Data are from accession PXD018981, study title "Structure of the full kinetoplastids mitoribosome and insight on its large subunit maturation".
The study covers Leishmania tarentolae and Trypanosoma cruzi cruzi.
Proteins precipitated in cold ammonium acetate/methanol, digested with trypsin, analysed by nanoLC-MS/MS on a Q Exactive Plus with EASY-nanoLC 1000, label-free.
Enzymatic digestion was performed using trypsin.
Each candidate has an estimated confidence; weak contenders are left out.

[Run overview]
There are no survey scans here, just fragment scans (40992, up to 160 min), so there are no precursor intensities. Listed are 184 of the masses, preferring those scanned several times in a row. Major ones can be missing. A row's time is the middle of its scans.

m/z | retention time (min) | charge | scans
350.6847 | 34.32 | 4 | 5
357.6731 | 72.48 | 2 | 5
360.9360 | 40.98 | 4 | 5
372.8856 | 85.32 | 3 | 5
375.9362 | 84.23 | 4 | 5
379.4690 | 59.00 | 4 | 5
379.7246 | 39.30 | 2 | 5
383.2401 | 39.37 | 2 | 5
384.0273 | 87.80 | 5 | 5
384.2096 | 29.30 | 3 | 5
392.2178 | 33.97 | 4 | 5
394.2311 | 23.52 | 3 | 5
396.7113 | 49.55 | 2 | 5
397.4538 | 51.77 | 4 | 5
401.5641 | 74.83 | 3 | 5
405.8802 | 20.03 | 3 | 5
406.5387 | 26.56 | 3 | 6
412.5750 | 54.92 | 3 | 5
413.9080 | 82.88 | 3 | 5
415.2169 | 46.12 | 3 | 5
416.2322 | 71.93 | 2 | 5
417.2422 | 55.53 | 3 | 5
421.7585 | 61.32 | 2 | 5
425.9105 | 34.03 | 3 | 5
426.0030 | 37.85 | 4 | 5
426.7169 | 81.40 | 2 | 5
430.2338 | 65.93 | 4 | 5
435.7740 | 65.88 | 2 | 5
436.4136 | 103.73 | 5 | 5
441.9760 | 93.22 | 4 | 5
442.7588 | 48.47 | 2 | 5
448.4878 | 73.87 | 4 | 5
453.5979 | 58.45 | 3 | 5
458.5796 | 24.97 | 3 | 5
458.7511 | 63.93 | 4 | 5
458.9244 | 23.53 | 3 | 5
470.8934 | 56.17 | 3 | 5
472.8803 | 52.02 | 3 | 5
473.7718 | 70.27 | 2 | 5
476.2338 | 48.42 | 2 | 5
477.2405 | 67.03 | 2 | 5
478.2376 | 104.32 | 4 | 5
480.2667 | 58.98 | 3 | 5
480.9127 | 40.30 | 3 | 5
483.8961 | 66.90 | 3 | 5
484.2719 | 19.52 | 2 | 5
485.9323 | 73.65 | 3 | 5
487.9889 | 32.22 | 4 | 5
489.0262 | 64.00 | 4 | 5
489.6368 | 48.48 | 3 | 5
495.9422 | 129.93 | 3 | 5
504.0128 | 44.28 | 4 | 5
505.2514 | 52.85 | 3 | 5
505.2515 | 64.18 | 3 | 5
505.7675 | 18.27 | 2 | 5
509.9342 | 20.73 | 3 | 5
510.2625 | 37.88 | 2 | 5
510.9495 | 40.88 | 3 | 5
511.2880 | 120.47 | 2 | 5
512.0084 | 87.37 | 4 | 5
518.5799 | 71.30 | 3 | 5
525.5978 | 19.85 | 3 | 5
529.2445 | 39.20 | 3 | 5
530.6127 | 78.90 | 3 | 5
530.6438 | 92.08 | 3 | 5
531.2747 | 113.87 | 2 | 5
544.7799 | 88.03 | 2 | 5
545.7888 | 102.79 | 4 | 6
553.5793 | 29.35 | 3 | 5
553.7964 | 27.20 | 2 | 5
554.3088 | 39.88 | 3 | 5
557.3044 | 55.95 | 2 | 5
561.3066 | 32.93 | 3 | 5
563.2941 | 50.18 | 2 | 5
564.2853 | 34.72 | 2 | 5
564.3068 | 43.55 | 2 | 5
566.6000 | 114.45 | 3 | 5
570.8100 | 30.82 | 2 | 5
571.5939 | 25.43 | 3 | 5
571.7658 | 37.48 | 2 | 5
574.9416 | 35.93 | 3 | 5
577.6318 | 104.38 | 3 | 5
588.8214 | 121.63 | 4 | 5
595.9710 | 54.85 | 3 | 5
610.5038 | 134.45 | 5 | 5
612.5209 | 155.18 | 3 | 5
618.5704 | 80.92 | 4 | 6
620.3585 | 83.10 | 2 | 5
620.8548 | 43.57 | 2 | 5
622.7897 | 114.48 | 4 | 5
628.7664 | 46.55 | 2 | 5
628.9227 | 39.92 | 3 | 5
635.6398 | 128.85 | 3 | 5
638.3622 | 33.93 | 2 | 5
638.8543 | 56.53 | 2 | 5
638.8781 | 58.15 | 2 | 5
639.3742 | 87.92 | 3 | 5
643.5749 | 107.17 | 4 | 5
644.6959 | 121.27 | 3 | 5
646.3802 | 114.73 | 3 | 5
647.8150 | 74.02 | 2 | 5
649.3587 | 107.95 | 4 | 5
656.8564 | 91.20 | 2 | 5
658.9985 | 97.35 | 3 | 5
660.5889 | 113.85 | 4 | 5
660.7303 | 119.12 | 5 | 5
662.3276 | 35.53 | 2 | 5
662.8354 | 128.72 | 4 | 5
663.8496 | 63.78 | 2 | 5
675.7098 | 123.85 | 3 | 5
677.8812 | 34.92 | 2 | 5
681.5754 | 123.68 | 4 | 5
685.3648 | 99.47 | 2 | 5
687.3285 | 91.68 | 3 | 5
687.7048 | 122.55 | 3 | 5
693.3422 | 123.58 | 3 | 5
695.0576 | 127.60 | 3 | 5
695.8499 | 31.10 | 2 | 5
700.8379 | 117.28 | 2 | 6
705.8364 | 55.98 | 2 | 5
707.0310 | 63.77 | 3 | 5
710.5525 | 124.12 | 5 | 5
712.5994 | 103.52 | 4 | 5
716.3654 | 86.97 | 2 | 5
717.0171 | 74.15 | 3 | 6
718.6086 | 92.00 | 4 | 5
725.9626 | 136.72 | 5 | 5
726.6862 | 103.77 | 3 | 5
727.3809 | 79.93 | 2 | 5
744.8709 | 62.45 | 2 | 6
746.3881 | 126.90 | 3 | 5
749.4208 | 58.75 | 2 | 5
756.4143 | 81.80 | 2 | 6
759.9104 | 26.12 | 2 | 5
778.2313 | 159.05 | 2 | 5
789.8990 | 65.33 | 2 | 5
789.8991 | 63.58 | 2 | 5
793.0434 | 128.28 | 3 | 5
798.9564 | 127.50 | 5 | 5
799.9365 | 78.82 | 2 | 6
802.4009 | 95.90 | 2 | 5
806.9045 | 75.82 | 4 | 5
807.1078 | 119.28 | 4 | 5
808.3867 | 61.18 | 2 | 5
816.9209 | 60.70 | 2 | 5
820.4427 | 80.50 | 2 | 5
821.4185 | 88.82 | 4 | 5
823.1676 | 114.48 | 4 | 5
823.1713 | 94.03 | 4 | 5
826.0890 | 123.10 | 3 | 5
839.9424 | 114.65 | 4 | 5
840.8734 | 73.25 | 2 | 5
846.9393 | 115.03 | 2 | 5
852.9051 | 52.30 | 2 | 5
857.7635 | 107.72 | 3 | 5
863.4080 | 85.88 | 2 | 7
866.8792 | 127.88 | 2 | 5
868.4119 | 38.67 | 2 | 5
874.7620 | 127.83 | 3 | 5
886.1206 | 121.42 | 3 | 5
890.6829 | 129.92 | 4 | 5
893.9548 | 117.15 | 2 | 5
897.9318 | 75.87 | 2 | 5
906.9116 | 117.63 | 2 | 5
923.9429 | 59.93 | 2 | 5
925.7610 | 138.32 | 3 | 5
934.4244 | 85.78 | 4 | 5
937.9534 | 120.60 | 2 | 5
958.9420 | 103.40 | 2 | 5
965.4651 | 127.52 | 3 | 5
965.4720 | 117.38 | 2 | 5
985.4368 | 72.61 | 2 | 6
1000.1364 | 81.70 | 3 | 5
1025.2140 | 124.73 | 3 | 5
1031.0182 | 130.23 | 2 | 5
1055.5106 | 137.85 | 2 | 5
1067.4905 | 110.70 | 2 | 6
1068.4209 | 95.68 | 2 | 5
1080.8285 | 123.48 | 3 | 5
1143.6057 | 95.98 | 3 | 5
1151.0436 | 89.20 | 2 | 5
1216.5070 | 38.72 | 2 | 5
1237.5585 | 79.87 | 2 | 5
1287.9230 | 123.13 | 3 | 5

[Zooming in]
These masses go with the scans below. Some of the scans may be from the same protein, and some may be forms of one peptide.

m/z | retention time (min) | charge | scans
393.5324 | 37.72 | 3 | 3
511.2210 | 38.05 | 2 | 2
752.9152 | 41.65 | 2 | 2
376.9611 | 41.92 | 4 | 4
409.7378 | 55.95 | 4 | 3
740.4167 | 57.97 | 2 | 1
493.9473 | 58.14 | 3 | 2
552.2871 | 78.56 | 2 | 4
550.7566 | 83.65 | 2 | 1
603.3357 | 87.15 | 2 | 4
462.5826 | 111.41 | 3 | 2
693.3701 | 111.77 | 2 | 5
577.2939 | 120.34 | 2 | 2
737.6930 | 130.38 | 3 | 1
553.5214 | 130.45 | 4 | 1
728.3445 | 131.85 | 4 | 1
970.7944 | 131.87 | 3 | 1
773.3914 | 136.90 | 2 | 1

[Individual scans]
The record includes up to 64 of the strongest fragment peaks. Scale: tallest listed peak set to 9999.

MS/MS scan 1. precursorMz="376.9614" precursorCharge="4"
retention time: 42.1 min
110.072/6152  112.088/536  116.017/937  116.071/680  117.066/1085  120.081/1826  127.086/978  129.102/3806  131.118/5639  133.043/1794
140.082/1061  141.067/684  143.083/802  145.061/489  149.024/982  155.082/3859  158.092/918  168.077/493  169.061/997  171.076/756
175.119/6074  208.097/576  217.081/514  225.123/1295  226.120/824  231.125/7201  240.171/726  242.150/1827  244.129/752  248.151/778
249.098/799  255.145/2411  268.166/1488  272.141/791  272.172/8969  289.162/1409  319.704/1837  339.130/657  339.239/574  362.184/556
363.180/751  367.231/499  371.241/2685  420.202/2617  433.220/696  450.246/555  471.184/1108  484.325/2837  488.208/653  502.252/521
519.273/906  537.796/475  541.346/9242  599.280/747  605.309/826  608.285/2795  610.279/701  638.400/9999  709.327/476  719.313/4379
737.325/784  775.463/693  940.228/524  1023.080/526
Hits:
1. LQGSTDKHPGLVPR, 0.99
Protein: Uncharacterized protein (LtaPh_3120600, A0A640KP81)
Explained peaks:
110.072/6152(H immonium)  112.088/536(R-NH3 immonium)  116.017/937(?)  116.071/680(?)  117.066/1085(int. GS-CO)  120.081/1826(?)  127.086/978(int. PG-CO)  129.102/3806(?)  131.118/5639(?)  133.043/1794(?)
140.082/1061(?)  141.067/684(?)  143.083/802(?)  145.061/489(int. GS)  149.024/982(?)  155.082/3859(int. PG)  158.092/918(y1-NH3+)  168.077/493(?)  169.061/997(?)  171.076/756(?)
175.119/6074(y1+)  208.097/576(?)  217.081/514(int. TD)  225.123/1295(b2-NH3+)  226.120/824(?)  231.125/7201(?)  240.171/726(?)  242.150/1827(b2+)  244.129/752(int. DK)  248.151/778(?)
249.098/799(?)  255.145/2411(y2-NH3+)  268.166/1488(int. PGL)  272.141/791(?)  272.172/8969(y2+)  289.162/1409(?)  319.704/1837(y6++)  339.130/657(?)  339.239/574(?)  362.184/556(?)
363.180/751(?)  367.231/499(?)  371.241/2685(y3+)  420.202/2617(?)  433.220/696(?)  450.246/555(?)  471.184/1108(?)  484.325/2837(y4+)  488.208/653(?)  502.252/521(b10-H2O++)
519.273/906(?)  537.796/475(?)  541.346/9242(y5+)  599.280/747(?)  605.309/826(?)  608.285/2795(?)  610.279/701(?)  638.400/9999(y6+)  709.327/476(?)  719.313/4379(?)
737.325/784(?)  775.463/693(y7+)  940.228/524(?)  1023.080/526(?)

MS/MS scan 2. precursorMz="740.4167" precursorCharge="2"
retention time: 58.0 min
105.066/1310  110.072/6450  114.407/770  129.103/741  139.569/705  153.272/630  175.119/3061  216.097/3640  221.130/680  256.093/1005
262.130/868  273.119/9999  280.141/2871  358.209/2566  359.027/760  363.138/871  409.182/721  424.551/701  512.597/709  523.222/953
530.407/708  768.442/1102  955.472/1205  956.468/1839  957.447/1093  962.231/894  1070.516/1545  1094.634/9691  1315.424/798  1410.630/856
Hits:
1. SQGLPTKTHLLER, 0.90
Protein: Uncharacterized protein (LtaPh_3120600, A0A640KP81)
Explained peaks:
105.066/1310(?)  110.072/6450(H immonium)  114.407/770(?)  129.103/741(?)  139.569/705(?)  153.272/630(?)  175.119/3061(y1+)  216.097/3640(b2+)  221.130/680(?)  256.093/1005(b3-NH3+)
262.130/868(?)  273.119/9999(b3+)  280.141/2871(?)  358.209/2566(?)  359.027/760(?)  363.138/871(?)  409.182/721(?)  424.551/701(?)  512.597/709(?)  523.222/953(?)
530.407/708(?)  768.442/1102(y6+)  955.472/1205(?)  956.468/1839(?)  957.447/1093(?)  962.231/894(?)  1070.516/1545(?)  1094.634/9691(y9+)  1315.424/798(?)  1410.630/856(?)

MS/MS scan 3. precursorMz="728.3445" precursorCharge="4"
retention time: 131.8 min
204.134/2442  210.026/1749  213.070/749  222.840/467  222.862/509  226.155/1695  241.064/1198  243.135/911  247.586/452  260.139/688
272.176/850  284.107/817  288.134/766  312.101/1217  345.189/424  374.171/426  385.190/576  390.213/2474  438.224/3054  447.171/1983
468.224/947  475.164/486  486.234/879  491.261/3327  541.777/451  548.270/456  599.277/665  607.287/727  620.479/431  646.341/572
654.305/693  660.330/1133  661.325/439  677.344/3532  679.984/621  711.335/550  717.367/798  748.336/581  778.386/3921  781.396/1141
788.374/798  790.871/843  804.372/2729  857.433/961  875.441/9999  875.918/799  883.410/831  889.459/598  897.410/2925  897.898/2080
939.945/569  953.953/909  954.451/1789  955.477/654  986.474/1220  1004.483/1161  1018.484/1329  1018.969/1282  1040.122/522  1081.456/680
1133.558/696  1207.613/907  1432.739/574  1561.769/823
Hits:
1. C[+39.9949]PAYPKEHDQREIWLEPTWTWGK, 0.75
Protein: Uncharacterized protein (LtaPh_3120600, A0A640KP81), if the peptide is right
Explained peaks:
204.134/2442(y2+)  210.026/1749(?)  213.070/749(a2+)  222.840/467(?)  222.862/509(?)  226.155/1695(int. PK)  241.064/1198(b2+)  243.135/911(int. EI)  247.586/452(?)  260.139/688(int. TW-CO)
272.176/850(?)  284.107/817(a3+)  288.134/766(int. TW)  312.101/1217(b3+)  345.189/424(?)  374.171/426(?)  385.190/576(int. PTW)  390.213/2474(y3+)  438.224/3054(y7++)  447.171/1983(a4+)
468.224/947(?)  475.164/486(b4+)  486.234/879(int. PTWT)  491.261/3327(y4+)  541.777/451(?)  548.270/456(?)  599.277/665(?)  607.287/727(int. PKEHD)  620.479/431(?)  646.341/572(?)
654.305/693(?)  660.330/1133(?)  661.325/439(?)  677.344/3532(y5+)  679.984/621(?)  711.335/550(?)  717.367/798(?)  748.336/581(?)  778.386/3921(y6+)  781.396/1141(?)
788.374/798(?)  790.871/843(?)  804.372/2729(b13++)  857.433/961(y7-H2O+)  875.441/9999(y7+)  875.918/799(?)  883.410/831(?)  889.459/598(?)  897.410/2925(b14++)  897.898/2080(?)
939.945/569(?)  953.953/909(b15++)  954.451/1789(b15++ iso1)  955.477/654(?)  986.474/1220(y8-H2O+)  1004.483/1161(y8+)  1018.484/1329(b16++)  1018.969/1282(?)  1040.122/522(?)  1081.456/680(?)
1133.558/696(?)  1207.613/907(?)  1432.739/574(?)  1561.769/823(?)

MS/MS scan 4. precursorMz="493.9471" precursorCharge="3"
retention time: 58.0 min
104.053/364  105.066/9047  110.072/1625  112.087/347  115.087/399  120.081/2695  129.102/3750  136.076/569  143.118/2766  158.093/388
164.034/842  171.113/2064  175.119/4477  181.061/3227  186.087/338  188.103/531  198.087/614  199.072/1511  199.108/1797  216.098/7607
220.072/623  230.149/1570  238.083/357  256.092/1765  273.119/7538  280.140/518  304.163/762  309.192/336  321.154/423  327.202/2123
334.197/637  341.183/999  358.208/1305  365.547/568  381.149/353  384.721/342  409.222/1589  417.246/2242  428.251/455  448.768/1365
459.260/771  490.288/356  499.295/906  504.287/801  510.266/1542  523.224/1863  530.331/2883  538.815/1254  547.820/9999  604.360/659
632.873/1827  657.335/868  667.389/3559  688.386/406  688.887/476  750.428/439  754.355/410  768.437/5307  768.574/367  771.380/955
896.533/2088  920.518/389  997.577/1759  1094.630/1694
Same neutral mass as scan 2, at another charge and at about the same time. Shared peaks include that scan's b2+, b3+, y1+, y6+ and y9+.
Hits:
1. SQGLPTKTHLLER, 0.99
Protein: Uncharacterized protein (LtaPh_3120600, A0A640KP81)
Explained peaks:
104.053/364(?)  105.066/9047(?)  110.072/1625(H immonium)  112.087/347(R-NH3 immonium)  115.087/399(?)  120.081/2695(?)  129.102/3750(?)  136.076/569(?)  143.118/2766(int. GL-CO)  158.093/388(y1-NH3+)
164.034/842(?)  171.113/2064(int. GL)  175.119/4477(y1+)  181.061/3227(?)  186.087/338(int. QG)  188.103/531(a2+)  198.087/614(b2-H2O+)  199.072/1511(b2-NH3+)  199.108/1797(int. PT)  216.098/7607(b2+)
220.072/623(?)  230.149/1570(int. TK)  238.083/357(?)  256.092/1765(b3-NH3+)  273.119/7538(b3+)  280.140/518(?)  304.163/762(y2+)  309.192/336(int. PTK-H2O)  321.154/423(?)  327.202/2123(int. PTK)
334.197/637(y5++)  341.183/999(?)  358.208/1305(?)  365.547/568(?)  381.149/353(?)  384.721/342(y6++)  409.222/1589(?)  417.246/2242(y3+)  428.251/455(int. PTKT)  448.768/1365(y7++)
459.260/771(?)  490.288/356(y8-H2O++)  499.295/906(y8++)  504.287/801(?)  510.266/1542(?)  523.224/1863(?)  530.331/2883(y4+)  538.815/1254(y9-H2O++)  547.820/9999(y9++)  604.360/659(y10++)
632.873/1827(y11++)  657.335/868(?)  667.389/3559(y5+)  688.386/406(y12-NH3++)  688.887/476(y12-NH3++ iso1)  750.428/439(y6-H2O+)  754.355/410(?)  768.437/5307(y6+)  768.574/367(?)  771.380/955(?)
896.533/2088(y7+)  920.518/389(?)  997.577/1759(y8+)  1094.630/1694(y9+)
Another precursor seems to contribute: AAHENPSNFTAYR, 3+, precursor 493.23. Ions: b3+ 280.140, y3+ 409.222, y4+ 510.266, b5+ 523.224, y5+ 657.335, y6+ 771.380

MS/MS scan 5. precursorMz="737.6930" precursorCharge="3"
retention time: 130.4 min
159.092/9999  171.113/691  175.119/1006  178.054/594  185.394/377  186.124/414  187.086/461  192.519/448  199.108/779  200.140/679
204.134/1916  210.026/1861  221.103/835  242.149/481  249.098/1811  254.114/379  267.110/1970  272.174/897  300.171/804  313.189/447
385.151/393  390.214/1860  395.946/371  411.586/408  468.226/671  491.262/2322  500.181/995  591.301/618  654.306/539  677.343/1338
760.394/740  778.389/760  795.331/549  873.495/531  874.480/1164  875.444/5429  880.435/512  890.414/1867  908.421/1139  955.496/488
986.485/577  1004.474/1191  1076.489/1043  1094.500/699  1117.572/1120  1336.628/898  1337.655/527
Hits:
1. EHDQREIWLEPTWTWGK, 0.99
Protein: Uncharacterized protein (LtaPh_3120600, A0A640KP81)
Explained peaks:
159.092/9999(W immonium)  171.113/691(int. PT-CO)  175.119/1006(?)  178.054/594(?)  185.394/377(?)  186.124/414(y2-H2O+)  187.086/461(?)  192.519/448(?)  199.108/779(int. PT)  200.140/679(?)
204.134/1916(y2+)  210.026/1861(?)  221.103/835(?)  242.149/481(?)  249.098/1811(b2-H2O+)  254.114/379(?)  267.110/1970(b2+)  272.174/897(int. IW-CO)  300.171/804(int. IW)  313.189/447(?)
385.151/393(?)  390.214/1860(y3+)  395.946/371(?)  411.586/408(?)  468.226/671(?)  491.262/2322(y4+)  500.181/995(?)  591.301/618(?)  654.306/539(?)  677.343/1338(y5+)
760.394/740(?)  778.389/760(y6+)  795.331/549(b6+)  873.495/531(?)  874.480/1164(?)  875.444/5429(y7+)  880.435/512(?)  890.414/1867(b7-H2O+)  908.421/1139(b7+)  955.496/488(?)
986.485/577(y8-H2O+)  1004.474/1191(y8+)  1076.489/1043(b8-H2O+)  1094.500/699(b8+)  1117.572/1120(y9+)  1336.628/898(b10+)  1337.655/527(?)

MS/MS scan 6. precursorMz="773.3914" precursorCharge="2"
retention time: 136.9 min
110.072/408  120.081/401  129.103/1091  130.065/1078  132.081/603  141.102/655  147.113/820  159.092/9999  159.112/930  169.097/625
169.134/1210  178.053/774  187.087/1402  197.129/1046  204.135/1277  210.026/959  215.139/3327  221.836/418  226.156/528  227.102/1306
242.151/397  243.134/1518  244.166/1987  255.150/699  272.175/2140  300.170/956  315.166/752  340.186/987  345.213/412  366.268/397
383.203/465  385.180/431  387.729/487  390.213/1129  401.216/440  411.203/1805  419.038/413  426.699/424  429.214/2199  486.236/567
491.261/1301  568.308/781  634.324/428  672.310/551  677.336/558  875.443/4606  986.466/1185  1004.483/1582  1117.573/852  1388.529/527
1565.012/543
Compared with scan 5, this peptide measures about 665.29 Da lighter. The peaks in common include scan 5's y2+, y3+, y4+, y5+, y7+, y8+ and y9+. Shifted by that mass: scan 5's b7+ to 243.134 (b2+ here), b8+ to 429.214 (b3+ here).
Hits:
1. EIWLEPTWTWGK, 0.99
Protein: Uncharacterized protein (LtaPh_3120600, A0A640KP81)
Explained peaks:
110.072/408(?)  120.081/401(?)  129.103/1091(y1-H2O+)  130.065/1078(?)  132.081/603(?)  141.102/655(?)  147.113/820(y1+)  159.092/9999(W immonium)  159.112/930(?)  169.097/625(?)
169.134/1210(?)  178.053/774(?)  187.087/1402(?)  197.129/1046(?)  204.135/1277(y2+)  210.026/959(?)  215.139/3327(a2+)  221.836/418(?)  226.156/528(?)  227.102/1306(int. EP)
242.151/397(?)  243.134/1518(b2+)  244.166/1987(?)  255.150/699(?)  272.175/2140(int. IW-CO)  300.170/956(int. IW)  315.166/752(?)  340.186/987(int. LEP)  345.213/412(?)  366.268/397(?)
383.203/465(?)  385.180/431(?)  387.729/487(?)  390.213/1129(y3+)  401.216/440(a3+)  411.203/1805(b3-H2O+)  419.038/413(?)  426.699/424(?)  429.214/2199(b3+)  486.236/567(int. PTWT)
491.261/1301(y4+)  568.308/781(?)  634.324/428(?)  672.310/551(int. PTWTW)  677.336/558(y5+)  875.443/4606(y7+)  986.466/1185(y8-H2O+)  1004.483/1582(y8+)  1117.573/852(y9+)  1388.529/527(?)
1565.012/543(?)

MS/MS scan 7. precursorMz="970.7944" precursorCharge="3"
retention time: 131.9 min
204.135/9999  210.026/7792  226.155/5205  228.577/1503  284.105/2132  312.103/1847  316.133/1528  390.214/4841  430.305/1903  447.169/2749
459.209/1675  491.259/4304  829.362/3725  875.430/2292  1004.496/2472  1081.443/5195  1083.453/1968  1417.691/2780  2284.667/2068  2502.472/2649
Hits:
1. C[+39.9949]PAYPKEHDQREIWLEPTWTWGK, 0.40
Protein: Uncharacterized protein (LtaPh_3120600, A0A640KP81), if the peptide is right
Explained peaks:
204.135/9999(y2+)  210.026/7792(?)  226.155/5205(int. PK)  228.577/1503(?)  284.105/2132(a3+)  312.103/1847(b3+)  316.133/1528(?)  390.214/4841(y3+)  430.305/1903(?)  447.169/2749(?)
459.209/1675(?)  491.259/4304(y4+)  829.362/3725(b7+)  875.430/2292(y7+)  1004.496/2472(y8+)  1081.443/5195(b9+)  1083.453/1968(?)  1417.691/2780(?)  2284.667/2068(?)  2502.472/2649(?)

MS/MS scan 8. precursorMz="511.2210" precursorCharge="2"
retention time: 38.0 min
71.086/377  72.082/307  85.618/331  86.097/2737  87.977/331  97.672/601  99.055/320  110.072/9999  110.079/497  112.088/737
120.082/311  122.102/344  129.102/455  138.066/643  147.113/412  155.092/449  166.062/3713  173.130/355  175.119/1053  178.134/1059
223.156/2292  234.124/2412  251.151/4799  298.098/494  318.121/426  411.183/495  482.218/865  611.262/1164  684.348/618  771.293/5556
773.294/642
Hits:
1. LHC[+57.0215]EFC[+57.0215]R, 0.98
Protein: Uncharacterized protein (LtaPh_3120600, A0A640KP81)
Explained peaks:
71.086/377(?)  72.082/307(?)  85.618/331(?)  86.097/2737(L/I immonium)  87.977/331(?)  97.672/601(?)  99.055/320(?)  110.072/9999(H immonium)  110.079/497(?)  112.088/737(R-NH3 immonium)
120.082/311(F immonium)  122.102/344(?)  129.102/455(?)  138.066/643(?)  147.113/412(?)  155.092/449(?)  166.062/3713(?)  173.130/355(?)  175.119/1053(y1+)  178.134/1059(?)
223.156/2292(a2+)  234.124/2412(?)  251.151/4799(b2+)  298.098/494(int. HC[+57.0215])  318.121/426(y2-NH3+)  411.183/495(b3+)  482.218/865(y3+)  611.262/1164(y4+)  684.348/618(?)  771.293/5556(y5+)
773.294/642(?)

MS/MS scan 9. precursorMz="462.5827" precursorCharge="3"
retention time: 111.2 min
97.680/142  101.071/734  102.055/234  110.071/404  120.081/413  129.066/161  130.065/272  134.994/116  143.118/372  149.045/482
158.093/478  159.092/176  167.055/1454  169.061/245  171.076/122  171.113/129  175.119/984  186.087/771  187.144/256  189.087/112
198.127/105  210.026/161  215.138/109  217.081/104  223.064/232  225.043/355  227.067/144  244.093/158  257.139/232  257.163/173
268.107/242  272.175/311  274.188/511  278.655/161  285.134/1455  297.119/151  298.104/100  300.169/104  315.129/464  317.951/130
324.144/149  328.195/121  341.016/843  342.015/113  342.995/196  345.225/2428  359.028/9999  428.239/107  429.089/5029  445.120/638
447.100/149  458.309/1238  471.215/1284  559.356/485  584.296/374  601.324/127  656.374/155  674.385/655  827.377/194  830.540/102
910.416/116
Hits:
1. FHWIQDTLAVR, 0.99
Protein: Uncharacterized protein (LtaPh_3120600, A0A640KP81)
Explained peaks:
97.680/142(?)  101.071/734(Q immonium)  102.055/234(?)  110.071/404(H immonium)  120.081/413(F immonium)  129.066/161(?)  130.065/272(?)  134.994/116(?)  143.118/372(?)  149.045/482(?)
158.093/478(y1-NH3+)  159.092/176(W immonium)  167.055/1454(?)  169.061/245(?)  171.076/122(?)  171.113/129(?)  175.119/984(y1+)  186.087/771(?)  187.144/256(?)  189.087/112(?)
198.127/105(?)  210.026/161(?)  215.138/109(?)  217.081/104(?)  223.064/232(?)  225.043/355(?)  227.067/144(?)  244.093/158(?)  257.139/232(a2+)  257.163/173(y2-NH3+)
268.107/242(?)  272.175/311(?)  274.188/511(y2+)  278.655/161(?)  285.134/1455(b2+)  297.119/151(?)  298.104/100(?)  300.169/104(?)  315.129/464(?)  317.951/130(?)
324.144/149(?)  328.195/121(y3-NH3+)  341.016/843(?)  342.015/113(?)  342.995/196(?)  345.225/2428(y3+)  359.028/9999(?)  428.239/107(?)  429.089/5029(?)  445.120/638(?)
447.100/149(?)  458.309/1238(y4+)  471.215/1284(b3+)  559.356/485(y5+)  584.296/374(b4+)  601.324/127(?)  656.374/155(y6-H2O+)  674.385/655(y6+)  827.377/194(b6+)  830.540/102(?)
910.416/116(b7-H2O+)

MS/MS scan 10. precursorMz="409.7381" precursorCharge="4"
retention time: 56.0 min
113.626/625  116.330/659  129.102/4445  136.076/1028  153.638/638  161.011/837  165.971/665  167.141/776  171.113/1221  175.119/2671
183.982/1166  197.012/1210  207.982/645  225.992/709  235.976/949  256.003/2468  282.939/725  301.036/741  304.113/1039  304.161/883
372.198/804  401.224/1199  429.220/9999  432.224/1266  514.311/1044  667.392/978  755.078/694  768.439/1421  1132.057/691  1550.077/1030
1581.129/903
Relative to scan 4, this peptide measures about 156.10 Da heavier. Shared peaks include scan 4's y1+, y2+, y5+ and y6+. Shifted by that mass: scan 4's b2+ to 372.198 (b3+ here), b3+ to 429.220 (b4+ here).
Hits:
1. RSQGLPTKTHLLER, 0.90
Protein: Uncharacterized protein (LtaPh_3120600, A0A640KP81)
Explained peaks:
113.626/625(?)  116.330/659(?)  129.102/4445(?)  136.076/1028(?)  153.638/638(?)  161.011/837(?)  165.971/665(?)  167.141/776(?)  171.113/1221(?)  175.119/2671(y1+)
183.982/1166(?)  197.012/1210(?)  207.982/645(?)  225.992/709(?)  235.976/949(?)  256.003/2468(?)  282.939/725(?)  301.036/741(?)  304.113/1039(?)  304.161/883(y2+)
372.198/804(b3+)  401.224/1199(a4+)  429.220/9999(b4+)  432.224/1266(?)  514.311/1044(?)  667.392/978(y5+)  755.078/694(?)  768.439/1421(y6+)  1132.057/691(?)  1550.077/1030(?)
1581.129/903(?)

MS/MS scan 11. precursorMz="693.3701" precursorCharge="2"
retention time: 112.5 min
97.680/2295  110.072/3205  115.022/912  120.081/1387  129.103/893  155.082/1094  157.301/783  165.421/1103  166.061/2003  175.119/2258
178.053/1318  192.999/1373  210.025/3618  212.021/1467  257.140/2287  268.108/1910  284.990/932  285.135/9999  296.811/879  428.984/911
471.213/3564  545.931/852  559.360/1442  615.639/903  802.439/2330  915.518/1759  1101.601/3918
Same neutral mass as scan 9, at another charge. Recurring here: scan 9's b2+, b3+, y1+ and y5+.
Hits:
1. FHWIQDTLAVR, 0.99
Protein: Uncharacterized protein (LtaPh_3120600, A0A640KP81)
Explained peaks:
97.680/2295(?)  110.072/3205(H immonium)  115.022/912(?)  120.081/1387(F immonium)  129.103/893(?)  155.082/1094(?)  157.301/783(?)  165.421/1103(?)  166.061/2003(?)  175.119/2258(y1+)
178.053/1318(?)  192.999/1373(?)  210.025/3618(?)  212.021/1467(?)  257.140/2287(a2+)  268.108/1910(?)  284.990/932(?)  285.135/9999(b2+)  296.811/879(?)  428.984/911(?)
471.213/3564(b3+)  545.931/852(?)  559.360/1442(y5+)  615.639/903(?)  802.439/2330(y7+)  915.518/1759(y8+)  1101.601/3918(y9+)

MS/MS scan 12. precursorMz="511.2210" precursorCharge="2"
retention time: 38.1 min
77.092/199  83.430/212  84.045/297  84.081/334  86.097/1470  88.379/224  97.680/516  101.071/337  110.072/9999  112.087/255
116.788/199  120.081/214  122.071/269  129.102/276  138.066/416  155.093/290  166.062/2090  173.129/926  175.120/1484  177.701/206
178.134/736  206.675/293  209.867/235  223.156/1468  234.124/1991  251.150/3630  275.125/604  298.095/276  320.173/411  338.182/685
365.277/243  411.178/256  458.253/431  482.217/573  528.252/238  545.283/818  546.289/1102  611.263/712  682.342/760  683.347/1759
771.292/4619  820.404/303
The same precursor as scan 8 and at about the same time. Recurring here: scan 8's b2+, b3+, y1+, y3+, y4+ and y5+.
Hits:
1. LHC[+57.0215]EFC[+57.0215]R, 0.95
Protein: Uncharacterized protein (LtaPh_3120600, A0A640KP81)
Explained peaks:
77.092/199(?)  83.430/212(?)  84.045/297(E-H2O immonium)  84.081/334(?)  86.097/1470(L/I immonium)  88.379/224(?)  97.680/516(?)  101.071/337(?)  110.072/9999(H immonium)  112.087/255(R-NH3 immonium)
116.788/199(?)  120.081/214(F immonium)  122.071/269(?)  129.102/276(?)  138.066/416(?)  155.093/290(?)  166.062/2090(?)  173.129/926(?)  175.120/1484(y1+)  177.701/206(?)
178.134/736(?)  206.675/293(?)  209.867/235(?)  223.156/1468(a2+)  234.124/1991(?)  251.150/3630(b2+)  275.125/604(?)  298.095/276(int. HC[+57.0215])  320.173/411(?)  338.182/685(?)
365.277/243(?)  411.178/256(b3+)  458.253/431(?)  482.217/573(y3+)  528.252/238(?)  545.283/818(?)  546.289/1102(?)  611.263/712(y4+)  682.342/760(?)  683.347/1759(?)
771.292/4619(y5+)  820.404/303(?)
Another precursor seems to contribute: SLHHSPWR, 2+, precursor 510.26. Ions: b3+ 338.182, y3+ 458.253, y4+ 545.283, y5+ 682.342

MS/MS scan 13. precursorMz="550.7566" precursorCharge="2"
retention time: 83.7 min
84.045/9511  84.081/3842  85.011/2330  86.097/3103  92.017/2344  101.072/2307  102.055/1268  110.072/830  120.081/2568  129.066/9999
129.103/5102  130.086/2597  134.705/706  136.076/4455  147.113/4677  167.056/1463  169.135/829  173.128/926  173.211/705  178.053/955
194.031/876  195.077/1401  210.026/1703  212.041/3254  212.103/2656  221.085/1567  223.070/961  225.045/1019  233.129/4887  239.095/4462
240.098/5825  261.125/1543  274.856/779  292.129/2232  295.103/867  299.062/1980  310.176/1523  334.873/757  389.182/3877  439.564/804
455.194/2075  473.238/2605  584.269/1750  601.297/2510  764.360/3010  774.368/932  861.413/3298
Hits:
1. [-17.0265]-QQPYQYYK, 0.99
Protein: Uncharacterized protein (LtaPh_3120600, A0A640KP81)
Explained peaks:
84.045/9511(a1+)  84.081/3842(K-NH3 immonium)  85.011/2330(?)  86.097/3103(?)  92.017/2344(?)  101.072/2307(Q immonium)  102.055/1268(?)  110.072/830(?)  120.081/2568(?)  129.066/9999(?)
129.103/5102(y1-H2O+)  130.086/2597(y1-NH3+)  134.705/706(?)  136.076/4455(Y immonium)  147.113/4677(y1+)  167.056/1463(?)  169.135/829(?)  173.128/926(?)  173.211/705(?)  178.053/955(?)
194.031/876(?)  195.077/1401(?)  210.026/1703(?)  212.041/3254(?)  212.103/2656(a2+)  221.085/1567(?)  223.070/961(b2-NH3+)  225.045/1019(?)  233.129/4887(?)  239.095/4462(?)
240.098/5825(b2+)  261.125/1543(?)  274.856/779(?)  292.129/2232(?)  295.103/867(?)  299.062/1980(?)  310.176/1523(y2+)  334.873/757(?)  389.182/3877(int. QPY)  439.564/804(?)
455.194/2075(int. YQY)  473.238/2605(y3+)  584.269/1750(y4-NH3+)  601.297/2510(y4+)  764.360/3010(y5+)  774.368/932(?)  861.413/3298(y6+)

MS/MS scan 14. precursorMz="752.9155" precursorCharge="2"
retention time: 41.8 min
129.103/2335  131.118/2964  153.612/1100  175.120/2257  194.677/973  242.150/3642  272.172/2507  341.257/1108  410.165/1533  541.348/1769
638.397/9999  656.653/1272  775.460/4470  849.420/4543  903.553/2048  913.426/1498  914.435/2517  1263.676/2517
Same neutral mass as scan 1, in a different charge state and at about the same time. Shared peaks include that scan's b2+, y1+, y2+, y5+, y6+ and y7+.
Hits:
1. LQGSTDKHPGLVPR, 0.99
Protein: Uncharacterized protein (LtaPh_3120600, A0A640KP81)
Explained peaks:
129.103/2335(?)  131.118/2964(?)  153.612/1100(?)  175.120/2257(y1+)  194.677/973(?)  242.150/3642(b2+)  272.172/2507(y2+)  341.257/1108(?)  410.165/1533(?)  541.348/1769(y5+)
638.397/9999(y6+)  656.653/1272(?)  775.460/4470(y7+)  849.420/4543(b8-H2O+)  903.553/2048(y8+)  913.426/1498(?)  914.435/2517(?)  1263.676/2517(y12+)

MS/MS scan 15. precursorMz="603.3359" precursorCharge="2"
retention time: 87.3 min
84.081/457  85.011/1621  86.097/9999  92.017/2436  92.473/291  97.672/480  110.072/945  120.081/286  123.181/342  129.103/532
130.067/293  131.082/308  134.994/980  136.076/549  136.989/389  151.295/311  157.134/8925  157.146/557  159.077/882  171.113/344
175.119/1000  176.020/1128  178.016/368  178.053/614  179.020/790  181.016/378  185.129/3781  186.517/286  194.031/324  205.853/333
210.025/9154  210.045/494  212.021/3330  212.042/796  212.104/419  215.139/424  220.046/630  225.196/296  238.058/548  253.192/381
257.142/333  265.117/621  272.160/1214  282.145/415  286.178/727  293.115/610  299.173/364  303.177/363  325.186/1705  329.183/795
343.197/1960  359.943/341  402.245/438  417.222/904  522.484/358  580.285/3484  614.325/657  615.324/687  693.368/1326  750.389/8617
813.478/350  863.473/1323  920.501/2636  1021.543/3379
Hits:
1. AITGLGIYNQR, 0.99
Protein: Uncharacterized protein (LtaPh_3120600, A0A640KP81)
Explained peaks:
84.081/457(?)  85.011/1621(?)  86.097/9999(L/I immonium)  92.017/2436(?)  92.473/291(?)  97.672/480(?)  110.072/945(?)  120.081/286(?)  123.181/342(?)  129.103/532(?)
130.067/293(?)  131.082/308(int. TG-CO)  134.994/980(?)  136.076/549(Y immonium)  136.989/389(?)  151.295/311(?)  157.134/8925(a2+)  157.146/557(?)  159.077/882(int. TG)  171.113/344(int. GL)
175.119/1000(y1+)  176.020/1128(?)  178.016/368(?)  178.053/614(?)  179.020/790(?)  181.016/378(?)  185.129/3781(b2+)  186.517/286(?)  194.031/324(?)  205.853/333(?)
210.025/9154(?)  210.045/494(?)  212.021/3330(?)  212.042/796(?)  212.104/419(?)  215.139/424(int. IT)  220.046/630(?)  225.196/296(?)  238.058/548(?)  253.192/381(?)
257.142/333(?)  265.117/621(?)  272.160/1214(int. ITG)  282.145/415(?)  286.178/727(b3+)  293.115/610(?)  299.173/364(?)  303.177/363(y2+)  325.186/1705(b4-H2O+)  329.183/795(int. TGLG)
343.197/1960(b4+)  359.943/341(?)  402.245/438(?)  417.222/904(y3+)  522.484/358(?)  580.285/3484(y4+)  614.325/657(?)  615.324/687(?)  693.368/1326(y5+)  750.389/8617(y6+)
813.478/350(?)  863.473/1323(y7+)  920.501/2636(y8+)  1021.543/3379(y9+)

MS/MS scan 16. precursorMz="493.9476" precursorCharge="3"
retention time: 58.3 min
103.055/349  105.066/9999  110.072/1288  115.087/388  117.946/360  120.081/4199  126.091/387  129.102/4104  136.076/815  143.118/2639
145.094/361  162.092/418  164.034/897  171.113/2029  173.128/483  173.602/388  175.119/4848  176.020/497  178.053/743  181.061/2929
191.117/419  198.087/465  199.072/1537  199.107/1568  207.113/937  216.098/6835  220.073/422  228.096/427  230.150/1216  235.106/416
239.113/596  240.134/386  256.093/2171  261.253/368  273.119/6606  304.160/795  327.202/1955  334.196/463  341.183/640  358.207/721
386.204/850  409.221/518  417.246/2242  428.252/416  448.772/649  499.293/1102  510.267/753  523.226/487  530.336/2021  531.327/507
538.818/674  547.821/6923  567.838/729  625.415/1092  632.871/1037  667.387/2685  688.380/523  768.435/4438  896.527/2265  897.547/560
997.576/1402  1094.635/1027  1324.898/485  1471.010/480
The same precursor as scan 4 and at about the same time. Recurring here: scan 4's y6+, y7+, y7++, y8+, y8++, y9+, y9++ and y11++.
Hits:
1. SQGLPTKTHLLER, 0.99
Protein: Uncharacterized protein (LtaPh_3120600, A0A640KP81)
Explained peaks:
103.055/349(?)  105.066/9999(?)  110.072/1288(H immonium)  115.087/388(?)  117.946/360(?)  120.081/4199(?)  126.091/387(?)  129.102/4104(?)  136.076/815(?)  143.118/2639(int. GL-CO)
145.094/361(?)  162.092/418(?)  164.034/897(?)  171.113/2029(int. GL)  173.128/483(?)  173.602/388(?)  175.119/4848(y1+)  176.020/497(?)  178.053/743(?)  181.061/2929(?)
191.117/419(?)  198.087/465(b2-H2O+)  199.072/1537(b2-NH3+)  199.107/1568(int. PT)  207.113/937(?)  216.098/6835(b2+)  220.073/422(?)  228.096/427(?)  230.150/1216(int. TK)  235.106/416(?)
239.113/596(int. TH)  240.134/386(?)  256.093/2171(b3-NH3+)  261.253/368(?)  273.119/6606(b3+)  304.160/795(y2+)  327.202/1955(int. PTK)  334.196/463(y5++)  341.183/640(?)  358.207/721(a4+)
386.204/850(b4+)  409.221/518(?)  417.246/2242(y3+)  428.252/416(int. PTKT)  448.772/649(y7++)  499.293/1102(y8++)  510.267/753(?)  523.226/487(?)  530.336/2021(y4+)  531.327/507(?)
538.818/674(y9-H2O++)  547.821/6923(y9++)  567.838/729(?)  625.415/1092(?)  632.871/1037(y11++)  667.387/2685(y5+)  688.380/523(y12-NH3++)  768.435/4438(y6+)  896.527/2265(y7+)  897.547/560(?)
997.576/1402(y8+)  1094.635/1027(y9+)  1324.898/485(?)  1471.010/480(?)

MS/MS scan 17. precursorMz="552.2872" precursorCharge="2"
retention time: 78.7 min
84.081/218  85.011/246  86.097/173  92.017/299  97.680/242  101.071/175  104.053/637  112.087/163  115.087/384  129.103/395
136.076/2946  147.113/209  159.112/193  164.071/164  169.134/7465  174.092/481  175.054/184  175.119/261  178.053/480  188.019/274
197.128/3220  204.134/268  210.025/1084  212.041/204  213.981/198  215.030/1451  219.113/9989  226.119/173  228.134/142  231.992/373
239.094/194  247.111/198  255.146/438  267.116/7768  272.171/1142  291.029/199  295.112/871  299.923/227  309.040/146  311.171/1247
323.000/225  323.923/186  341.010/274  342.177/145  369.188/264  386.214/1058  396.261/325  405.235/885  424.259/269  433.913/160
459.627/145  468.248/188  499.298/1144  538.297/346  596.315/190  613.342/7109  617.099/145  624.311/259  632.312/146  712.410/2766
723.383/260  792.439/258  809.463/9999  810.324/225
Hits:
1. YMPVNINPR, 0.99
Protein: Uncharacterized protein (LtaPh_3120600, A0A640KP81)
Explained peaks:
84.081/218(?)  85.011/246(?)  86.097/173(L/I immonium)  92.017/299(?)  97.680/242(?)  101.071/175(?)  104.053/637(M immonium)  112.087/163(R-NH3 immonium)  115.087/384(?)  129.103/395(?)
136.076/2946(Y immonium)  147.113/209(?)  159.112/193(?)  164.071/164(?)  169.134/7465(int. PV-CO)  174.092/481(?)  175.054/184(?)  175.119/261(y1+)  178.053/480(?)  188.019/274(?)
197.128/3220(int. PV)  204.134/268(?)  210.025/1084(?)  212.041/204(?)  213.981/198(?)  215.030/1451(?)  219.113/9989(?)  226.119/173(?)  228.134/142(int. NI)  231.992/373(?)
239.094/194(?)  247.111/198(?)  255.146/438(y2-NH3+)  267.116/7768(a2+)  272.171/1142(y2+)  291.029/199(?)  295.112/871(b2+)  299.923/227(?)  309.040/146(?)  311.171/1247(int. PVN)
323.000/225(?)  323.923/186(?)  341.010/274(?)  342.177/145(int. NIN)  369.188/264(y3-NH3+)  386.214/1058(y3+)  396.261/325(?)  405.235/885(y7++)  424.259/269(int. PVNI)  433.913/160(?)
459.627/145(?)  468.248/188(?)  499.298/1144(y4+)  538.297/346(int. PVNIN)  596.315/190(y5-NH3+)  613.342/7109(y5+)  617.099/145(?)  624.311/259(?)  632.312/146(?)  712.410/2766(y6+)
723.383/260(?)  792.439/258(y7-NH3+)  809.463/9999(y7+)  810.324/225(?)

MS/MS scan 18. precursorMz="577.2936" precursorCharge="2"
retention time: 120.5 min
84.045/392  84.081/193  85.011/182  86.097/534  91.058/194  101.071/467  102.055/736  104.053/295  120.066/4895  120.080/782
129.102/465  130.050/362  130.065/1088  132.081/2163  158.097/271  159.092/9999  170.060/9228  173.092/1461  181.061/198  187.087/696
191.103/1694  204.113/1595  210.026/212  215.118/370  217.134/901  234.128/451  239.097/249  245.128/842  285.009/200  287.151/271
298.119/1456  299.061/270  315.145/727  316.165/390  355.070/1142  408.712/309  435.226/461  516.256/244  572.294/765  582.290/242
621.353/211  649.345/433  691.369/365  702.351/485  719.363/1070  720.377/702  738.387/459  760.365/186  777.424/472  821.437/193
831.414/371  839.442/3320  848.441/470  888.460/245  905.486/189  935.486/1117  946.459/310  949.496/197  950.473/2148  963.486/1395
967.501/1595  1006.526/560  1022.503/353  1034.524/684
Hits:
1. WQTRFPFAT, 0.99
Protein: Uncharacterized protein (LtaPh_3120600, A0A640KP81)
Explained peaks:
84.045/392(Q-NH3 immonium)  84.081/193(?)  85.011/182(?)  86.097/534(?)  91.058/194(?)  101.071/467(Q immonium)  102.055/736(y1-H2O+)  104.053/295(?)  120.066/4895(y1+)  120.080/782(F immonium)
129.102/465(?)  130.050/362(?)  130.065/1088(?)  132.081/2163(?)  158.097/271(?)  159.092/9999(W immonium)  170.060/9228(?)  173.092/1461(y2-H2O+)  181.061/198(?)  187.087/696(?)
191.103/1694(y2+)  204.113/1595(?)  210.026/212(?)  215.118/370(?)  217.134/901(int. FP-CO)  234.128/451(?)  239.097/249(?)  245.128/842(int. FP)  285.009/200(?)  287.151/271(a2+)
298.119/1456(b2-NH3+)  299.061/270(?)  315.145/727(b2+)  316.165/390(int. PFA)  355.070/1142(?)  408.712/309(b6++)  435.226/461(y4+)  516.256/244(?)  572.294/765(b4+)  582.290/242(y5+)
621.353/211(?)  649.345/433(?)  691.369/365(a5+)  702.351/485(?)  719.363/1070(b5+)  720.377/702(y6-H2O+)  738.387/459(y6+)  760.365/186(?)  777.424/472(?)  821.437/193(y7-H2O+)
831.414/371(?)  839.442/3320(y7+)  848.441/470(?)  888.460/245(?)  905.486/189(?)  935.486/1117(a7+)  946.459/310(b7-NH3+)  949.496/197(y8-H2O+)  950.473/2148(y8-NH3+)  963.486/1395(b7+)
967.501/1595(y8+)  1006.526/560(a8+)  1022.503/353(?)  1034.524/684(b8+)

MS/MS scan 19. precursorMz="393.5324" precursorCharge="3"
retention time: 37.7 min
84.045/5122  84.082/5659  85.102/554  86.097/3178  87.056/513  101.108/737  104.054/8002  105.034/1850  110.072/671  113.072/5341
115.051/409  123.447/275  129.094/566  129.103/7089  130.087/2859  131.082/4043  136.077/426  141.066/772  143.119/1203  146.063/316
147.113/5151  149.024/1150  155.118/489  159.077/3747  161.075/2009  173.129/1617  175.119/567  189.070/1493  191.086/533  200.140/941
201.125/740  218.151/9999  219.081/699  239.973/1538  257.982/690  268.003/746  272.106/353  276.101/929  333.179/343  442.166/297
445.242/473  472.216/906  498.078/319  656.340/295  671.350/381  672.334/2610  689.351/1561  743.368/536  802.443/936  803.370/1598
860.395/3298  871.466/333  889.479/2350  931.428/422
Hits:
1. TGMSLAREDAK, 0.99
Protein: Uncharacterized protein (LtaPh_3120600, A0A640KP81)
Explained peaks:
84.045/5122(E-H2O immonium)  84.082/5659(K-NH3 immonium)  85.102/554(?)  86.097/3178(L/I immonium)  87.056/513(?)  101.108/737(K immonium)  104.054/8002(M immonium)  105.034/1850(?)  110.072/671(?)  113.072/5341(?)
115.051/409(?)  123.447/275(?)  129.094/566(?)  129.103/7089(y1-H2O+)  130.087/2859(y1-NH3+)  131.082/4043(a2+)  136.077/426(?)  141.066/772(b2-H2O+)  143.119/1203(?)  146.063/316(?)
147.113/5151(y1+)  149.024/1150(?)  155.118/489(?)  159.077/3747(b2+)  161.075/2009(int. GM-CO)  173.129/1617(?)  175.119/567(?)  189.070/1493(int. GM)  191.086/533(int. MS-CO)  200.140/941(y2-H2O+)
201.125/740(y2-NH3+)  218.151/9999(y2+)  219.081/699(int. MS)  239.973/1538(?)  257.982/690(?)  268.003/746(?)  272.106/353(b3-H2O+)  276.101/929(int. GMS)  333.179/343(y3+)  442.166/297(?)
445.242/473(y8++)  472.216/906(int. ARED)  498.078/319(?)  656.340/295(?)  671.350/381(y6-H2O+)  672.334/2610(y6-NH3+)  689.351/1561(?)  743.368/536(?)  802.443/936(y7+)  803.370/1598(?)
860.395/3298(?)  871.466/333(y8-H2O+)  889.479/2350(y8+)  931.428/422(?)

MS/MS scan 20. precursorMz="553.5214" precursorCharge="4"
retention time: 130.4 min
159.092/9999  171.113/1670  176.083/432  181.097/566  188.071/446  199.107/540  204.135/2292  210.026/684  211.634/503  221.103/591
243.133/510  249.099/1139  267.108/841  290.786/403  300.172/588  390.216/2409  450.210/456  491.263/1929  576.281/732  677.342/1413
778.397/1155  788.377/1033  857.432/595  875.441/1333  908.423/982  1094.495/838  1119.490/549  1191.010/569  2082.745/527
The same neutral mass as scan 5, in a different charge state and at about the same time. Recurring here: that scan's b7+, b8+, y2+, y3+, y4+, y5+, y6+ and y7+.
Hits:
1. EHDQREIWLEPTWTWGK, 0.99
Protein: Uncharacterized protein (LtaPh_3120600, A0A640KP81)
Explained peaks:
159.092/9999(W immonium)  171.113/1670(int. PT-CO)  176.083/432(?)  181.097/566(int. PT-H2O)  188.071/446(?)  199.107/540(int. PT)  204.135/2292(y2+)  210.026/684(?)  211.634/503(?)  221.103/591(?)
243.133/510(int. EI)  249.099/1139(b2-H2O+)  267.108/841(b2+)  290.786/403(?)  300.172/588(int. IW)  390.216/2409(y3+)  450.210/456(?)  491.263/1929(y4+)  576.281/732(?)  677.342/1413(y5+)
778.397/1155(y6+)  788.377/1033(?)  857.432/595(y7-H2O+)  875.441/1333(y7+)  908.423/982(b7+)  1094.495/838(b8+)  1119.490/549(?)  1191.010/569(?)  2082.745/527(?)

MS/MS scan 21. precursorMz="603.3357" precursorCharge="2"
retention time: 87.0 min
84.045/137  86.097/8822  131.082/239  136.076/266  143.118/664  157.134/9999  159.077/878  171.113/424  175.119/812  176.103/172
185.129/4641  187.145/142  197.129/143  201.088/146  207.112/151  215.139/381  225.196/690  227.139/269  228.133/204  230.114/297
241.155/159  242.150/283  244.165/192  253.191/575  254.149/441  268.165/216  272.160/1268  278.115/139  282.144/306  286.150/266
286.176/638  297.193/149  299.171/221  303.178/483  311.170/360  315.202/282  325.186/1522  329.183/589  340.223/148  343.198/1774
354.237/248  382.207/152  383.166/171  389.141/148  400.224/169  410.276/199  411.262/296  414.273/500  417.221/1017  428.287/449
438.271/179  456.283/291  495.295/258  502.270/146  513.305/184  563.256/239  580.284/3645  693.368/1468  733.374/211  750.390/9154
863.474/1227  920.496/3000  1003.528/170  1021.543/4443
The same precursor as scan 15 and at about the same time. The peaks in common include that scan's y2+, y3+, y4+, y5+, y6+, y7+, y8+ and y9+.
Hits:
1. AITGLGIYNQR, 0.99
Protein: Uncharacterized protein (LtaPh_3120600, A0A640KP81)
Explained peaks:
84.045/137(Q-NH3 immonium)  86.097/8822(L/I immonium)  131.082/239(int. TG-CO)  136.076/266(Y immonium)  143.118/664(int. GL-CO)  157.134/9999(a2+)  159.077/878(int. TG)  171.113/424(int. GL)  175.119/812(y1+)  176.103/172(?)
185.129/4641(b2+)  187.145/142(int. IT-CO)  197.129/143(int. IT-H2O)  201.088/146(?)  207.112/151(?)  215.139/381(int. IT)  225.196/690(?)  227.139/269(?)  228.133/204(int. GLG)  230.114/297(?)
241.155/159(?)  242.150/283(?)  244.165/192(?)  253.191/575(?)  254.149/441(int. ITG-H2O)  268.165/216(b3-H2O+)  272.160/1268(int. ITG)  278.115/139(int. YN)  282.144/306(?)  286.150/266(y2-NH3+)
286.176/638(b3+)  297.193/149(?)  299.171/221(?)  303.178/483(y2+)  311.170/360(?)  315.202/282(a4+)  325.186/1522(b4-H2O+)  329.183/589(int. TGLG)  340.223/148(?)  343.198/1774(b4+)
354.237/248(?)  382.207/152(?)  383.166/171(?)  389.141/148(?)  400.224/169(?)  410.276/199(?)  411.262/296(?)  414.273/500(?)  417.221/1017(y3+)  428.287/449(a5+)
438.271/179(b5-H2O+)  456.283/291(b5+)  495.295/258(b6-H2O+)  502.270/146(y9-H2O++)  513.305/184(b6+)  563.256/239(y4-NH3+)  580.284/3645(y4+)  693.368/1468(y5+)  733.374/211(?)  750.390/9154(y6+)
863.474/1227(y7+)  920.496/3000(y8+)  1003.528/170(y9-H2O+)  1021.543/4443(y9+)

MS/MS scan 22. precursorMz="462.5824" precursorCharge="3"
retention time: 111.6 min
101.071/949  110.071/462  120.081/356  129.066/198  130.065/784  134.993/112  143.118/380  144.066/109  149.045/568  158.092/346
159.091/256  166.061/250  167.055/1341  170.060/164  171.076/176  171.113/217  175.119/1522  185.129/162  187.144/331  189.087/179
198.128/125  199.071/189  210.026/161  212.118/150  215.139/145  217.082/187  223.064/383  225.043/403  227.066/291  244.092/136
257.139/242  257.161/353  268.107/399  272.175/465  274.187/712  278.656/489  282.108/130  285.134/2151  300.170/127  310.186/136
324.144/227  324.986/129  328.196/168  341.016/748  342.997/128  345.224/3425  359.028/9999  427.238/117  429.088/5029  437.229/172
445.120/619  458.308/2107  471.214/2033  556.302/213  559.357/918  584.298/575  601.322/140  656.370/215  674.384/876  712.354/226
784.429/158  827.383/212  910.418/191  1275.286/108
Same neutral mass as scan 11, at another charge. The peaks in common include that scan's b2+, b3+, y1+ and y5+.
Hits:
1. FHWIQDTLAVR, 0.99
Protein: Uncharacterized protein (LtaPh_3120600, A0A640KP81)
Explained peaks:
101.071/949(Q immonium)  110.071/462(H immonium)  120.081/356(F immonium)  129.066/198(?)  130.065/784(?)  134.993/112(?)  143.118/380(?)  144.066/109(?)  149.045/568(?)  158.092/346(y1-NH3+)
159.091/256(W immonium)  166.061/250(?)  167.055/1341(?)  170.060/164(?)  171.076/176(?)  171.113/217(?)  175.119/1522(y1+)  185.129/162(?)  187.144/331(?)  189.087/179(?)
198.128/125(?)  199.071/189(?)  210.026/161(?)  212.118/150(?)  215.139/145(?)  217.082/187(?)  223.064/383(?)  225.043/403(?)  227.066/291(?)  244.092/136(?)
257.139/242(a2+)  257.161/353(y2-NH3+)  268.107/399(?)  272.175/465(?)  274.187/712(y2+)  278.656/489(?)  282.108/130(?)  285.134/2151(b2+)  300.170/127(?)  310.186/136(?)
324.144/227(?)  324.986/129(?)  328.196/168(y3-NH3+)  341.016/748(?)  342.997/128(?)  345.224/3425(y3+)  359.028/9999(?)  427.238/117(?)  429.088/5029(?)  437.229/172(int. HWI)
445.120/619(?)  458.308/2107(y4+)  471.214/2033(b3+)  556.302/213(a4+)  559.357/918(y5+)  584.298/575(b4+)  601.322/140(?)  656.370/215(y6-H2O+)  674.384/876(y6+)  712.354/226(b5+)
784.429/158(y7-H2O+)  827.383/212(b6+)  910.418/191(b7-H2O+)  1275.286/108(?)

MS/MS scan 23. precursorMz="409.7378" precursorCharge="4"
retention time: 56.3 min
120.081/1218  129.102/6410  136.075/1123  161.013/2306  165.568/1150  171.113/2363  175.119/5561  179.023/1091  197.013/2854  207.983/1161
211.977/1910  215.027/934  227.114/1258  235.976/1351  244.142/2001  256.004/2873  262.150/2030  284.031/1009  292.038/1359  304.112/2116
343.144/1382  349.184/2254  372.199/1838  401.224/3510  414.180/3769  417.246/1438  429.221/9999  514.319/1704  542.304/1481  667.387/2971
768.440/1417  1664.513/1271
Same precursor as scan 10 and at about the same time. Shared peaks include scan 10's b3+, b4+, y1+, y5+ and y6+.
Hits:
1. RSQGLPTKTHLLER, 0.99
Protein: Uncharacterized protein (LtaPh_3120600, A0A640KP81)
Explained peaks:
120.081/1218(?)  129.102/6410(?)  136.075/1123(?)  161.013/2306(?)  165.568/1150(?)  171.113/2363(?)  175.119/5561(y1+)  179.023/1091(?)  197.013/2854(?)  207.983/1161(?)
211.977/1910(?)  215.027/934(?)  227.114/1258(b2-NH3+)  235.976/1351(?)  244.142/2001(b2+)  256.004/2873(?)  262.150/2030(?)  284.031/1009(?)  292.038/1359(?)  304.112/2116(?)
343.144/1382(?)  349.184/2254(?)  372.199/1838(b3+)  401.224/3510(a4+)  414.180/3769(?)  417.246/1438(y3+)  429.221/9999(b4+)  514.319/1704(?)  542.304/1481(b5+)  667.387/2971(y5+)
768.440/1417(y6+)  1664.513/1271(?)

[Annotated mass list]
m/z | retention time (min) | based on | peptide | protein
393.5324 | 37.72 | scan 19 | TGMSLAREDAK | Uncharacterized protein (A0A640KP81)
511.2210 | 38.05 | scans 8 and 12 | LHC[+57.0215]EFC[+57.0215]R | Uncharacterized protein (A0A640KP81)
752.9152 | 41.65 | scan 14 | LQGSTDKHPGLVPR | Uncharacterized protein (A0A640KP81)
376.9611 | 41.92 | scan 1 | LQGSTDKHPGLVPR | Uncharacterized protein (A0A640KP81)
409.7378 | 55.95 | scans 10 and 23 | RSQGLPTKTHLLER | Uncharacterized protein (A0A640KP81)
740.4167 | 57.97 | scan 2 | SQGLPTKTHLLER | Uncharacterized protein (A0A640KP81)
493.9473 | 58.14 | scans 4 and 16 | SQGLPTKTHLLER | Uncharacterized protein (A0A640KP81)
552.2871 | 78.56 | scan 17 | YMPVNINPR | Uncharacterized protein (A0A640KP81)
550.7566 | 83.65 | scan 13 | [-17.0265]-QQPYQYYK | Uncharacterized protein (A0A640KP81)
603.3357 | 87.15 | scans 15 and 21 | AITGLGIYNQR | Uncharacterized protein (A0A640KP81)
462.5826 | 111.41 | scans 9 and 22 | FHWIQDTLAVR | Uncharacterized protein (A0A640KP81)
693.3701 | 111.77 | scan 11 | FHWIQDTLAVR | Uncharacterized protein (A0A640KP81)
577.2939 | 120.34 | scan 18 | WQTRFPFAT | Uncharacterized protein (A0A640KP81)
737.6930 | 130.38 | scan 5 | EHDQREIWLEPTWTWGK | Uncharacterized protein (A0A640KP81)
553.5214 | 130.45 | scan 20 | EHDQREIWLEPTWTWGK | Uncharacterized protein (A0A640KP81)
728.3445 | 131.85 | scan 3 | C[+39.9949]PAYPKEHDQREIWLEPTWTWGK (uncertain) | Uncharacterized protein (A0A640KP81), if the peptide is right
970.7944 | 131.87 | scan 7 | C[+39.9949]PAYPKEHDQREIWLEPTWTWGK (only a guess) | Uncharacterized protein (A0A640KP81), if the peptide is right
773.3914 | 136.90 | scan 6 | EIWLEPTWTWGK | Uncharacterized protein (A0A640KP81)

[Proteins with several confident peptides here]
- Scans 1, 2, 4, 5, 6, 8, 9, 10, 11, 12, 13, 14, 15, 16, 17, 18, 19, 20, 21, 22 and 23: 12 peptides of Uncharacterized protein (LtaPh_3120600, A0A640KP81). These scans cover residues 53-66, 71-88, 95-139, 146-159 and 167-186 of its 186 residues. Scans 3 and 7 may belong here too.